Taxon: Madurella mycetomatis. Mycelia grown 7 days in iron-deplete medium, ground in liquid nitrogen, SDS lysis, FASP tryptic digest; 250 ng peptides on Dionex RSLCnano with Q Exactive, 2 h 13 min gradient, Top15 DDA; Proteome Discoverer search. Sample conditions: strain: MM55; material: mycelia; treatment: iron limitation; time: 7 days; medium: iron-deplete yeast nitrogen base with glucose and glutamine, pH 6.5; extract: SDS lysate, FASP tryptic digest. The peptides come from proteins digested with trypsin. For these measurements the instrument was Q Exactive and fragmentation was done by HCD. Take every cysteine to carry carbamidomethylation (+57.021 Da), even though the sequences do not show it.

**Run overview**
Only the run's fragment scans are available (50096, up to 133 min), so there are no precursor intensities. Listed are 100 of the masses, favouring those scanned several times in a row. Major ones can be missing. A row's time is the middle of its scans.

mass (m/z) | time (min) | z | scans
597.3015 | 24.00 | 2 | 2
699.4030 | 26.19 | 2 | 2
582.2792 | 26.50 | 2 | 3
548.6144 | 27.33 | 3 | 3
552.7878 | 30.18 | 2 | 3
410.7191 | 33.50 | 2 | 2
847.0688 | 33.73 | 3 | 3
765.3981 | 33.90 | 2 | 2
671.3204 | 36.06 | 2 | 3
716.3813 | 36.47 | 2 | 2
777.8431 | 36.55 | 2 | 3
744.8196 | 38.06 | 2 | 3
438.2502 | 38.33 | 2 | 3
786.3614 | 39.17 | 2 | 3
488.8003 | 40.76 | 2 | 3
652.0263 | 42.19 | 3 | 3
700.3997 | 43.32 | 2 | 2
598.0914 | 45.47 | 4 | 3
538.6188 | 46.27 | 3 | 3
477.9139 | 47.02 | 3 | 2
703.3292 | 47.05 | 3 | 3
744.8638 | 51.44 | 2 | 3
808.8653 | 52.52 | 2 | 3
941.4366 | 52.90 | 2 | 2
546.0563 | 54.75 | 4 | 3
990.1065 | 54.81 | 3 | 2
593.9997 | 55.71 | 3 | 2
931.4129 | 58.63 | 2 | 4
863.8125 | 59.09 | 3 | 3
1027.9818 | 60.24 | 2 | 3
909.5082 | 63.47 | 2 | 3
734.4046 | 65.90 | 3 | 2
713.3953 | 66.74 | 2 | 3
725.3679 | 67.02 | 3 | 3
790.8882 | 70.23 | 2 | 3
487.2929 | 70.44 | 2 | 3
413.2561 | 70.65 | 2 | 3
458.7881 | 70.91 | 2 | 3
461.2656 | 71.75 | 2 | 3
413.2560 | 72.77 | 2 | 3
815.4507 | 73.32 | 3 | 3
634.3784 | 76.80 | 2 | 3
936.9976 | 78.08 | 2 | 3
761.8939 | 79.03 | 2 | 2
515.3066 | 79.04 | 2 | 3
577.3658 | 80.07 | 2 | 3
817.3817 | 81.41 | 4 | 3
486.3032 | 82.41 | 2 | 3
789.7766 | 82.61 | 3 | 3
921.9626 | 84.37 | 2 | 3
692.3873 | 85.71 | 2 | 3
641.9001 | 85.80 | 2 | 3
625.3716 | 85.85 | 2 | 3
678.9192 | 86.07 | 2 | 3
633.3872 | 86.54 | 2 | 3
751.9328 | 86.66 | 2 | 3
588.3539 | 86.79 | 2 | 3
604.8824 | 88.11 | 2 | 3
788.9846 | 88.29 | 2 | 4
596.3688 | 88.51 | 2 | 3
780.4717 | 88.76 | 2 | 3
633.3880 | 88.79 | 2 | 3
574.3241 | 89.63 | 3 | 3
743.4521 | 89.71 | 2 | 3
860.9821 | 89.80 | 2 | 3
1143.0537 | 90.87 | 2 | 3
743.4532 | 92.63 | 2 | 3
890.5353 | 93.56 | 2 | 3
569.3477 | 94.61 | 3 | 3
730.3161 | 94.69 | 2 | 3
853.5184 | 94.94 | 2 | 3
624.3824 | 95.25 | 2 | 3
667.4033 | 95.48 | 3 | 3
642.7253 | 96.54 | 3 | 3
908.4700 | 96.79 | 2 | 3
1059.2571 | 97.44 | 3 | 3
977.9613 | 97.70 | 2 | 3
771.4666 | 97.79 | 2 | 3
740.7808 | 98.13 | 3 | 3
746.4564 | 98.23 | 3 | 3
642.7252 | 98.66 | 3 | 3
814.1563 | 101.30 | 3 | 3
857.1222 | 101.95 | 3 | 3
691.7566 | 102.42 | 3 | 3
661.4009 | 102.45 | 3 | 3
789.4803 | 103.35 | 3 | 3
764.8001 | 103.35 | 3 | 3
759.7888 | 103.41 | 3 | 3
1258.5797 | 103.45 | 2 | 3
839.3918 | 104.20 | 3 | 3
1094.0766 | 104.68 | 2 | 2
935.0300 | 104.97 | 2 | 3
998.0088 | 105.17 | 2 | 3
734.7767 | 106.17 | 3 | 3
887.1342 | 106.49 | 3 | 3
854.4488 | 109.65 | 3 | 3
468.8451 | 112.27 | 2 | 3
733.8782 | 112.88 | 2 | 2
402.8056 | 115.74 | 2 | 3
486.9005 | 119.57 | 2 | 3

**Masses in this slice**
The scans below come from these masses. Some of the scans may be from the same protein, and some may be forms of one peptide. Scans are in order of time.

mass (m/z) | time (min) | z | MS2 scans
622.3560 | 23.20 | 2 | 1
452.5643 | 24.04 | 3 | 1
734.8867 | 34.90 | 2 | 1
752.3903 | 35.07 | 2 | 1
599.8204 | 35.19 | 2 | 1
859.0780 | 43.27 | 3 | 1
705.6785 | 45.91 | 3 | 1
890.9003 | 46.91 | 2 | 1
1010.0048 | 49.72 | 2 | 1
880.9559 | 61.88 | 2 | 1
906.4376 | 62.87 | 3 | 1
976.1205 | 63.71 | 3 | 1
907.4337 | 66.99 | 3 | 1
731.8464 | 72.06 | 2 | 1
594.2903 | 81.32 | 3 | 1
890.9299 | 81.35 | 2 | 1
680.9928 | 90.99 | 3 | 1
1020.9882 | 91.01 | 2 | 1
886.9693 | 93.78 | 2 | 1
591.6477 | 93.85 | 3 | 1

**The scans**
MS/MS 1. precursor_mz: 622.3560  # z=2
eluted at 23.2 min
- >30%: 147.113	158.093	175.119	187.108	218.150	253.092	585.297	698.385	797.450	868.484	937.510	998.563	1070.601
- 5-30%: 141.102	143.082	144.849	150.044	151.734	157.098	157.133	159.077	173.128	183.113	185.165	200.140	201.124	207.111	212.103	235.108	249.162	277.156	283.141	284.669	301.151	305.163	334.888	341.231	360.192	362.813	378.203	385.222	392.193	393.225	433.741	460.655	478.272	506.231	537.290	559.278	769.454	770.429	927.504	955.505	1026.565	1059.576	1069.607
Fragment annotation:
y1 147.113
a2 157.133
y2-H2O 200.140
y2-NH3 201.124
y2 218.150
internal ASAA 301.151
b3 341.231
b9 2+ 478.272
b5 585.297
b6 698.385
a7 769.454
b7 797.450
b8 868.484
b9-H2O 937.510
b9 955.505
a10 998.563
b10 1026.565
y10 1059.576
Matches:
1. AIREDLVASAAK [high, 99%]

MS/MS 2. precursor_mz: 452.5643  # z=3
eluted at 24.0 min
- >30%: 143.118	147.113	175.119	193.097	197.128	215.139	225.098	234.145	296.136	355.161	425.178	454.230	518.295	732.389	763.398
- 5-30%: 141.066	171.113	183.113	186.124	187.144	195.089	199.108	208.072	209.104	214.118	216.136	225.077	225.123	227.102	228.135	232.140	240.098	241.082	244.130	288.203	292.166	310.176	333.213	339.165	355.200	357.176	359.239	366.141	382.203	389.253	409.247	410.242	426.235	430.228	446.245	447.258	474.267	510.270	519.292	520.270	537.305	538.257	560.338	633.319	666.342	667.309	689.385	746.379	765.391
Fragment annotation:
y1 147.113
y2-H2O 216.136
b2 225.098
y2 234.145
b3 296.136
y3 333.213
internal ELN-H2O 339.165
internal ELN 357.176
b4 425.178
y4-NH3 430.228
y4 447.258
a5 510.270
b5 538.257
y5 560.338
b6 667.309
y6 689.385
Matches:
1. SHAELEELNVSK [high, 99%]
Another precursor seems to contribute: AVVDETLR (2+, m/z 451.75): b2 171.113, y1 175.119, y2 288.203, y3 389.253, y4 518.295, y5 633.319, y6 732.389

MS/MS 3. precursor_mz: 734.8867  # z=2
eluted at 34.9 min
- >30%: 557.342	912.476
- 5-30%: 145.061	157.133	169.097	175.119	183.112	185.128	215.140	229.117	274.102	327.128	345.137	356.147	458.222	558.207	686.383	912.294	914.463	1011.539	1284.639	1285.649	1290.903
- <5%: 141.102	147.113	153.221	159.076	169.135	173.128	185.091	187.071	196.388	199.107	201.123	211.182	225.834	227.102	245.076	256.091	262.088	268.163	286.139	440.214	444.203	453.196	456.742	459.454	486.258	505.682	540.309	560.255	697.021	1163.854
Fragment annotation:
internal SG 145.061
a2 157.133
internal GE-CO 159.076
internal LS-CO 173.128
y1 175.119
internal LS-H2O 183.112
b2 185.128
internal GE 187.071
internal PE-CO 199.107
internal LS 201.123
internal PE 227.102
internal EV 229.117
internal SGE-H2O 256.091
internal SGE 274.102
internal GEV 286.139
internal PEE 356.147
b5-H2O 440.214
internal PEEP 453.196
y8 2+ 456.742
b5 458.222
y5-NH3 540.309
y5 557.342
y6 686.383
y8 912.476
y9 1011.539
y12 1284.639
y12 iso1 1285.649
Matches:
1. ALSGEVPEEPVVSR [fairly high, 90%]

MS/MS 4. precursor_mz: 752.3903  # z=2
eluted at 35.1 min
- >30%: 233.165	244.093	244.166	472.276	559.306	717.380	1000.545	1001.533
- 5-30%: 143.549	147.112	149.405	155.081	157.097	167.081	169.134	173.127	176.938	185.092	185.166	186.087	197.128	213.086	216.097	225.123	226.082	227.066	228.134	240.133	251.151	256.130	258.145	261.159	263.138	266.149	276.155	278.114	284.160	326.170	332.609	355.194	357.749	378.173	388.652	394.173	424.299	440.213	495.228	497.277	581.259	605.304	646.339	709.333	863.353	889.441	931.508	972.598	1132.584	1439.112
Fragment annotation:
y1 147.112
a2 233.165
y2-H2O 258.145
b2 261.159
internal PSV-H2O 266.149
y2 276.155
internal PSV 284.160
internal PVE 326.170
internal PSVA 355.194
y4 472.276
y5 559.306
y6 646.339
y7 717.380
Matches:
1. FLQDPSVASSPVEK [high, 99%]

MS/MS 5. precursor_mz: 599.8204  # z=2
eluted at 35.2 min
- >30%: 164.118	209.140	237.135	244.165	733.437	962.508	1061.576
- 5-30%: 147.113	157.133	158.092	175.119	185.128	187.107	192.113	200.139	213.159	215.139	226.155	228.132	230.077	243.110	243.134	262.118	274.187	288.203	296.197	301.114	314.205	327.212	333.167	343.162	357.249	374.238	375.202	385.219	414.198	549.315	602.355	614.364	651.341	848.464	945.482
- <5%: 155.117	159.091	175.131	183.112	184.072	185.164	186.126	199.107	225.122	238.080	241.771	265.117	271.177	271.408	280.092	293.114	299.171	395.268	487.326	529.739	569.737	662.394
Fragment annotation:
internal AL-CO 157.133
y1-NH3 158.092
y1 175.119
internal AL 185.128
a2 209.140
internal ND 230.077
b2 237.135
internal FN 262.118
y2-NH3 271.177
y2 288.203
internal NDA 301.114
b3-H2O 333.167
internal LFN 375.202
y3-NH3 385.219
internal NDAL 414.198
y4 549.315
y5 662.394
y6 733.437
y7 848.464
y8-NH3 945.482
y8 962.508
y9 1061.576
Matches:
1. HVNDALFNLR [high, 99%]

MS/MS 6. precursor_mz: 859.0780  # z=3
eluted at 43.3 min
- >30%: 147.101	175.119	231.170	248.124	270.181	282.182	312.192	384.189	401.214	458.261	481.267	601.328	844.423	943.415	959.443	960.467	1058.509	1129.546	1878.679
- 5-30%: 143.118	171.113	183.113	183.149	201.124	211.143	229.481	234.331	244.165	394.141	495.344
Fragment annotation:
internal VA-CO 143.118
internal VA 171.113
y1 175.119
b2-H2O 183.113
internal LP-CO 183.149
b2 201.124
internal LP 211.143
b3-H2O 282.182
y3-NH3 384.189
y3 401.214
y5 601.328
y7 844.423
y8 959.443
y9 1058.509
y10 1129.546
Matches:
1. VTVAPTSGAATNGDAMAVDNESLPER at M+2 [fairly high, 85%]
2. anything else [very low, 15%]

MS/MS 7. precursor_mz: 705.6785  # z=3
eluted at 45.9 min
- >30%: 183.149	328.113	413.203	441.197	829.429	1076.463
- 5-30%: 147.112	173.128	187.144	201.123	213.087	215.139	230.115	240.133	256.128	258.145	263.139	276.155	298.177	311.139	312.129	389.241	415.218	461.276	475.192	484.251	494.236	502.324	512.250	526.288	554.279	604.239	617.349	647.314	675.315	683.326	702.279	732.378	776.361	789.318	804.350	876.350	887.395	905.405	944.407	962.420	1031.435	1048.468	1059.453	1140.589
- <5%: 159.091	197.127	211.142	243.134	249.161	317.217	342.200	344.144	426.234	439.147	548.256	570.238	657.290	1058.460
Fragment annotation:
y1 147.112
a2 173.128
internal PI-CO 183.149
b2 201.123
internal PI 211.142
internal PD 213.087
internal IE-CO 215.139
internal IE 243.134
y2-H2O 258.145
y2 276.155
internal SSH 312.129
internal PDD 328.113
internal DLI 342.200
internal DDL 344.144
y3 389.241
y7 2+ 415.218
internal IPDD 441.197
internal SSHY 475.192
a5 484.251
b5-H2O 494.236
y4 502.324
b5 512.250
internal PDDLI 554.279
y5 617.349
a6 647.314
b6-H2O 657.290
b6 675.315
b13-H2O 2+ 683.326
y6 732.378
a7 776.361
b7 804.350
y7 829.429
b8-H2O 887.395
b8 905.405
b9-H2O 944.407
b9 962.420
a10 1048.468
b10-H2O 1058.460
b10 1076.463
Matches:
1. SLSSHYETGNPIPDDLIEK [high, 99%]

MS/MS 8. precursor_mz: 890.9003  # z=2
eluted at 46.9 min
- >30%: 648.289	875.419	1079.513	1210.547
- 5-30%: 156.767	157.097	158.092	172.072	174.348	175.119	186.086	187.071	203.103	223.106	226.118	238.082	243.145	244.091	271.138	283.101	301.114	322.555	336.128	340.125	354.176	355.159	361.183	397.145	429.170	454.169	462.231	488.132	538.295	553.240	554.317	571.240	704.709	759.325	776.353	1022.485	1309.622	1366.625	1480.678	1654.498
Fragment annotation:
internal GV 157.097
y1-NH3 158.092
b3 172.072
y1 175.119
internal QG 186.086
internal GE 187.071
internal GGE 244.091
internal GGGV 271.138
b4-H2O 283.101
b4 301.114
b5-H2O 340.125
y3 361.183
b6-H2O 397.145
b7-H2O 454.169
y4 462.231
b8-H2O 553.240
b8 571.240
y6 648.289
y7-NH3 759.325
y7 776.353
y8 875.419
y9 1022.485
y10 1079.513
y11 1210.547
y12 1309.622
y13 1366.625
y15 1480.678
Matches:
1. GGGEGGGVMGFVQGETGER [high, 99%]

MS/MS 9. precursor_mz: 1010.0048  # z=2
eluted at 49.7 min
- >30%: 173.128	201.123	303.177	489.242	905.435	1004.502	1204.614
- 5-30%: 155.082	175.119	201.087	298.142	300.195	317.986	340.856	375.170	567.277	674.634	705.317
Fragment annotation:
a2 173.128
y1 175.119
b2 201.123
b3 300.195
y2 303.177
y4 489.242
y6 705.317
y8 905.435
y9 1004.502
y11 1204.614
Matches:
1. SLVTDNGQTVVSLTDADQR [high, 99%]

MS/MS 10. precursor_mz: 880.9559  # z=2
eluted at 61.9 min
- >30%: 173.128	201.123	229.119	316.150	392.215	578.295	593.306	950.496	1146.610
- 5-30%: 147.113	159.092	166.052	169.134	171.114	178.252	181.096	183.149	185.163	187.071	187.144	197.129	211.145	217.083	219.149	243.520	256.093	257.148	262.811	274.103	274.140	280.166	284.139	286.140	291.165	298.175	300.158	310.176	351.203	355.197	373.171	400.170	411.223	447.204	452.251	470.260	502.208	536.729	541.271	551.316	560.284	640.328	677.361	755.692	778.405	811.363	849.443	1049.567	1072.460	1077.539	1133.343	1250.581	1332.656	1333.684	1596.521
Fragment annotation:
y1 147.113
imm W 159.092
internal PV-CO 169.134
internal IG 171.114
a2 173.128
internal GE 187.071
internal PV 197.129
b2 201.123
internal LD 229.119
y3-NH3 274.140
internal PVT-H2O 280.166
internal DIG 286.140
y3 291.165
internal PVT 298.175
b3 316.150
y4 392.215
b4-H2O 411.223
internal PVTAT 470.260
y5-H2O 560.284
y5 578.295
y6 677.361
y7 778.405
y8 849.443
y9 950.496
y10 1049.567
y11 1146.610
y13 1332.656
Matches:
1. SLDIGEPVTATVWTGSK [high, 99%]

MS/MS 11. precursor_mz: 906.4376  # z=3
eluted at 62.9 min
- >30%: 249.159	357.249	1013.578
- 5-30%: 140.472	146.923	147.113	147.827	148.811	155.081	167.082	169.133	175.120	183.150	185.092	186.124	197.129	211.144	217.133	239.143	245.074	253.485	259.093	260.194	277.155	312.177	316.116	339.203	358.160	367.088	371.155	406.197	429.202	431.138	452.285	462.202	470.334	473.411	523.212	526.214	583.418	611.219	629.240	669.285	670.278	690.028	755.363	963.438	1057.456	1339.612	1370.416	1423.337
Fragment annotation:
y1 147.113
internal PG 155.081
internal LP-CO 183.150
internal GK 186.124
internal LP 211.144
a2 249.159
internal EE 259.093
y2 260.194
b2 277.155
internal DAE 316.116
y3 357.249
internal ELD 358.160
internal PGTD 371.155
b3 406.197
internal DAED 431.138
y4 470.334
y5 583.418
internal PGTDEE 629.240
b8 963.438
Matches:
1. YIEENGKEPGTDEELDAEDLLPLK [fairly high, 90%]

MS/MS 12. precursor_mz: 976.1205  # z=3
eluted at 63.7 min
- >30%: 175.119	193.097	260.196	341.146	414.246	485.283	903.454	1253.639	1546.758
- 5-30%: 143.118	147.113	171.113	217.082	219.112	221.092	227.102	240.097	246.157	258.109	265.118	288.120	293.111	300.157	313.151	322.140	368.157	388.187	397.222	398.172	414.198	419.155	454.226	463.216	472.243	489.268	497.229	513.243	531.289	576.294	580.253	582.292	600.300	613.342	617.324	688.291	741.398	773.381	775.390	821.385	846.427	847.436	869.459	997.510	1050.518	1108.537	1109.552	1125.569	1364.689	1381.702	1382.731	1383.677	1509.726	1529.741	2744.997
Fragment annotation:
y1 147.113
a2 193.097
b2 221.092
internal DAA 258.109
y2 260.196
internal TDA 288.120
y6-H2O 2+ 300.157
b3 322.140
b4-H2O 419.155
y5-NH3 472.243
y5 489.268
y6-NH3 600.300
y6 617.324
y8 775.390
y9 846.427
y9 iso1 847.436
y10 903.454
y11 1050.518
y16 1546.758
Matches:
1. GYTDAALTACAFHPDGNLFGAGTQGGDIK at M+1 [fairly high, 90%]

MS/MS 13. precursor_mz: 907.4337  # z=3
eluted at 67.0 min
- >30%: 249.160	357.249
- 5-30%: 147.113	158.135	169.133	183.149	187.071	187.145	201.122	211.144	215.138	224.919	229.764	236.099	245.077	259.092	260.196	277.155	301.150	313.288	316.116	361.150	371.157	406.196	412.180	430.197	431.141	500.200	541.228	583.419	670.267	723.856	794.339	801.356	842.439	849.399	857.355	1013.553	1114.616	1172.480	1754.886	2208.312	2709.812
Fragment annotation:
y1 147.113
internal LP-CO 183.149
internal DA 187.071
internal LP 211.144
internal EN[Deamidated] 245.077
a2 249.160
internal EE 259.092
y2 260.196
b2 277.155
internal N[Deamidated]GK 301.150
internal DAE 316.116
y3 357.249
internal PGTD 371.157
b3 406.196
internal EEN[Deamidated]G 431.141
internal PGTDE 500.200
y5 583.419
y9 1013.553
y16 1754.886
Matches:
1. YIEEN[Deamidated]GKEPGTDEELDAEDLLPLK at M+2 [fairly high, 90%]

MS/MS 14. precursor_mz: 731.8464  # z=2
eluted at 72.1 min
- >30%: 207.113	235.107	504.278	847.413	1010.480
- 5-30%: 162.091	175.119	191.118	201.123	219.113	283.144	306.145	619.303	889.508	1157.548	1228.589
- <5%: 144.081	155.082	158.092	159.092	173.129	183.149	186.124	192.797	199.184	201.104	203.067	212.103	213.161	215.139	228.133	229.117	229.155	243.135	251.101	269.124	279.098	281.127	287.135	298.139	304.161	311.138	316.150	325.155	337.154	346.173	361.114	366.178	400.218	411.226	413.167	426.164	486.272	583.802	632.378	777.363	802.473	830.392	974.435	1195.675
Fragment annotation:
y1-NH3 158.092
internal SL-CO 173.129
y1 175.119
internal FA-CO 191.118
internal SL 201.123
internal DS 203.067
a2 207.113
internal LE-CO 215.139
internal FA 219.113
internal DL 229.117
b2 235.107
internal LE 243.135
internal YD-CO 251.101
internal YD 279.098
internal FY-CO 283.144
y2-NH3 287.135
internal LDS-H2O 298.139
y2 304.161
b3 306.145
internal FY 311.138
internal LDS 316.150
internal FAF 366.178
y3-NH3 400.218
internal FYD 426.164
y4-H2O 486.272
y4 504.278
y5 619.303
y7-NH3 830.392
y7 847.413
y8 1010.480
y9 1157.548
y10 1228.589
Matches:
1. SFAFYDLDSLER [high, 99%]

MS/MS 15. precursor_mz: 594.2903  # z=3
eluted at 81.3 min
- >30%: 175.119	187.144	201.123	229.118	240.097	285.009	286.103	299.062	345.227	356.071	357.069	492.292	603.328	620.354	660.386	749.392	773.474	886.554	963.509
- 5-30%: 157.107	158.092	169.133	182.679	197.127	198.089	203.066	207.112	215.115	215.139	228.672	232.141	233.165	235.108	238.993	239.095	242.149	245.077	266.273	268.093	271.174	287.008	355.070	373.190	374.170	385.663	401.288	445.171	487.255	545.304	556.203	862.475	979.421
Fragment annotation:
y1-H2O 157.107
y1-NH3 158.092
y1 175.119
y2-NH3 215.115
y2 232.141
y3 345.227
b5 445.171
y4 492.292
b6-H2O 556.203
y5-NH3 603.328
y5 620.354
y6 749.392
y7 862.475
y8 963.509
Matches:
1. GGSQDEMLTLEQFLGR [high, 99%]

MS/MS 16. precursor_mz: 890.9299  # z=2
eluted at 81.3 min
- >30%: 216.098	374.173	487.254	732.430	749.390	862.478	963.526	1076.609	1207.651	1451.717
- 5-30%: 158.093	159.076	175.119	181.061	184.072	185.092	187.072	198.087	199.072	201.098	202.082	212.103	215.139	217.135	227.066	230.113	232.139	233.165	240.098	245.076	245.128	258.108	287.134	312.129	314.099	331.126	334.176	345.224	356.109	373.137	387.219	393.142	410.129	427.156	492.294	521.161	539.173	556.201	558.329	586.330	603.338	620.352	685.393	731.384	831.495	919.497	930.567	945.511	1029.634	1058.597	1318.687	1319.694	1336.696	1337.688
Same neutral mass as scan 15, in a different charge state and at about the same time. Recurring here: scan 15's y1, y2, y3, y4, y5, y6, y7 and y8.
Fragment annotation:
y1-NH3 158.093
y1 175.119
b3-H2O 184.072
internal SQ-H2O 198.087
b3 202.082
internal LT 215.139
internal SQ 216.098
internal DE-H2O 227.066
internal EQ-CO 230.113
y2 232.139
internal EQ-H2O 240.098
internal DE 245.076
internal EQ 258.108
b4-H2O 312.129
internal SQD 331.126
y3 345.224
internal QDE 373.137
internal EML 374.173
b5-H2O 427.156
y4 492.294
b6-H2O 556.201
y5 620.352
y6-H2O 731.384
y6 749.390
y7 862.478
y8-H2O 945.511
y8 963.526
y9-H2O 1058.597
y9 1076.609
y10 1207.651
y11-H2O 1318.687
y11-H2O iso1 1319.694
y11 1336.696
y11 iso1 1337.688
y12 1451.717
Matches:
1. GGSQDEMLTLEQFLGR [high, 99%]

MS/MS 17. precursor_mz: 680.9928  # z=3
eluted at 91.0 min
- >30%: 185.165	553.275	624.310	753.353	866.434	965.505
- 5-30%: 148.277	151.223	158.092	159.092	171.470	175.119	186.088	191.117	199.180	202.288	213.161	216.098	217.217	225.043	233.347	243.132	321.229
Fragment annotation:
y1-NH3 158.092
imm W 159.092
y1 175.119
internal LV-CO 185.165
a2 191.117
internal LV 213.161
internal NT 216.098
internal LE 243.132
y4 553.275
y5 624.310
y6 753.353
y7 866.434
y8 965.505
Matches:
1. AFQDEWDALVLEAYNTR [fairly high, 90%]

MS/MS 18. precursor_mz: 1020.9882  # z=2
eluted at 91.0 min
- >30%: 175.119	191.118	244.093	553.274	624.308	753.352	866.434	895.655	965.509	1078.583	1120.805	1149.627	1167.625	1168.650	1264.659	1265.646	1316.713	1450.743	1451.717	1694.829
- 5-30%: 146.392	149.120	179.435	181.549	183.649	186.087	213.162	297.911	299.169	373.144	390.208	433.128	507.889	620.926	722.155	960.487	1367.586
The same neutral mass as scan 17, in a different charge state and at about the same time. The peaks in common include that scan's y1, y4, y5, y6, y7 and y8.
Fragment annotation:
y1 175.119
a2 191.118
internal LV 213.162
internal QD 244.093
y3 390.208
y4 553.274
y5 624.308
y6 753.352
y7 866.434
y8 965.509
y9 1078.583
y10 1149.627
y11 1264.659
y12 1450.743
y14 1694.829
Matches:
1. AFQDEWDALVLEAYNTR [high, 99%]

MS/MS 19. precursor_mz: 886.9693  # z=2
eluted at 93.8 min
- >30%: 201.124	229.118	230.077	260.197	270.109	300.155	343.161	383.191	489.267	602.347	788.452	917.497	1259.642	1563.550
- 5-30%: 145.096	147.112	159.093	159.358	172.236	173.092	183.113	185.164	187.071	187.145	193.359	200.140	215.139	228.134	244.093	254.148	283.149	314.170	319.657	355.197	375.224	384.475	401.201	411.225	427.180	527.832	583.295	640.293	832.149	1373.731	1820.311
Fragment annotation:
internal AT-CO 145.096
y1 147.112
internal AT 173.092
internal DA 187.071
internal TL-CO 187.145
internal LN-CO 200.140
a2 201.124
internal TL 215.139
internal LN 228.134
b2 229.118
internal ND 230.077
y2 260.197
b3 300.155
internal LND 343.161
y3 375.224
b4-H2O 383.191
b4 401.201
y4 489.267
y5 602.347
y7 788.452
y8 917.497
y11 1259.642
Matches:
1. LDATLNDLESVINDLK [high, 99%]

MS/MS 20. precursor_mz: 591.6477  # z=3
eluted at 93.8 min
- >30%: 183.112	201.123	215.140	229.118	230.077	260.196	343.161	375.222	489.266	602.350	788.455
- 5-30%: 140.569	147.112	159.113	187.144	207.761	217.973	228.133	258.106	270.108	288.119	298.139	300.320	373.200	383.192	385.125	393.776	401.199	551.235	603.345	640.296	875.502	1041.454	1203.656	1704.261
The same neutral mass as scan 19, at another charge and at about the same time. Shared peaks include scan 19's b2, b4, y1, y2, y3, y4, y5 and y7.
Fragment annotation:
y1 147.112
internal TL-CO 187.144
a2 201.123
internal TL 215.140
internal LN 228.133
b2 229.118
internal ND 230.077
y2 260.196
internal DAT-H2O 270.108
internal DAT 288.119
internal LND 343.161
y3 375.222
b4-H2O 383.192
b4 401.199
y4 489.266
y5 602.350
y7 788.455
Matches:
1. LDATLNDLESVINDLK [high, 99%]

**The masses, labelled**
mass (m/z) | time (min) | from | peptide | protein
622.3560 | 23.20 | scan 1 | AIREDLVASAAK | Peroxisomal membrane protein PEX14 (A0A150ASF5)
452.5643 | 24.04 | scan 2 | SHAELEELNVSK | Saccharolysin (A0A175W1E2)
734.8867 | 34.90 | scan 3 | ALSGEVPEEPVVSR | Pre-mRNA-processing factor 19 (A0A175WJH9)
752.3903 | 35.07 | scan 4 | FLQDPSVASSPVEK | Peroxisomal membrane protein PEX14 (A0A150ASF5)
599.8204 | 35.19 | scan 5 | HVNDALFNLR | Saccharolysin (A0A175W1E2)
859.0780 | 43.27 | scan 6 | VTVAPTSGAATNGDAMAVDNESLPER at M+2 | Pre-mRNA-processing factor 19 (A0A175WJH9)
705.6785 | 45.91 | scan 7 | SLSSHYETGNPIPDDLIEK | Saccharolysin (A0A175W1E2)
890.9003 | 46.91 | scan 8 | GGGEGGGVMGFVQGETGER | Ribosome assembly protein SQT1 (A0A175WEV3)
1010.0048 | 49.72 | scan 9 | SLVTDNGQTVVSLTDADQR | Ribosome assembly protein SQT1 (A0A175WEV3)
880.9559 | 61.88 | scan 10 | SLDIGEPVTATVWTGSK | Pre-mRNA-processing factor 19 (A0A175WJH9)
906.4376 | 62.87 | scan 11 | YIEENGKEPGTDEELDAEDLLPLK | Pre-mRNA-processing factor 19 (A0A175WJH9)
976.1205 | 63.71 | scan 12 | GYTDAALTACAFHPDGNLFGAGTQGGDIK at M+1 | Pre-mRNA-processing factor 19 (A0A175WJH9)
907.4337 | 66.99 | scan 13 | YIEEN[Deamidated]GKEPGTDEELDAEDLLPLK at M+2 | Pre-mRNA-processing factor 19 (A0A175WJH9)
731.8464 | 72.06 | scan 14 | SFAFYDLDSLER | Pre-mRNA-processing factor 19 (A0A175WJH9)
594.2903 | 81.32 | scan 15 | GGSQDEMLTLEQFLGR | Saccharolysin (A0A175W1E2)
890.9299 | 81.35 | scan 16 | GGSQDEMLTLEQFLGR | Saccharolysin (A0A175W1E2)
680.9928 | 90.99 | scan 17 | AFQDEWDALVLEAYNTR | Pre-mRNA-processing factor 19 (A0A175WJH9)
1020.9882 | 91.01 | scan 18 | AFQDEWDALVLEAYNTR | Pre-mRNA-processing factor 19 (A0A175WJH9)
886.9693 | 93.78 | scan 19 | LDATLNDLESVINDLK | Peroxisomal membrane protein PEX14 (A0A150ASF5)
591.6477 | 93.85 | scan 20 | LDATLNDLESVINDLK | Peroxisomal membrane protein PEX14 (A0A150ASF5)

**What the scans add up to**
- Scans 1, 4, 19 and 20: 3 peptides of Peroxisomal membrane protein PEX14 (MMYC01_200009, A0A150ASF5). These scans cover residues 2-27 and 175-190 of its 353 residues.
- Scans 2, 5, 7, 15 and 16: 4 peptides of Saccharolysin (MMYC01_204941, A0A175W1E2). These scans cover residues 551-569, 575-584, 600-611 and 692-707 of its 727 residues.
- Scans 3, 6, 10, 11, 12, 13, 14, 17 and 18: 7 peptides of Pre-mRNA-processing factor 19 (MMYC01_200392, A0A175WJH9). These scans cover residues 4-17, 31-54, 75-91, 132-157, 236-252, 301-312 and 316-344 of its 477 residues.
- Scans 8 and 9: 2 peptides of Ribosome assembly protein SQT1 (MMYC01_201294, A0A175WEV3). These scans cover residues 279-297 and 478-496 of its 511 residues.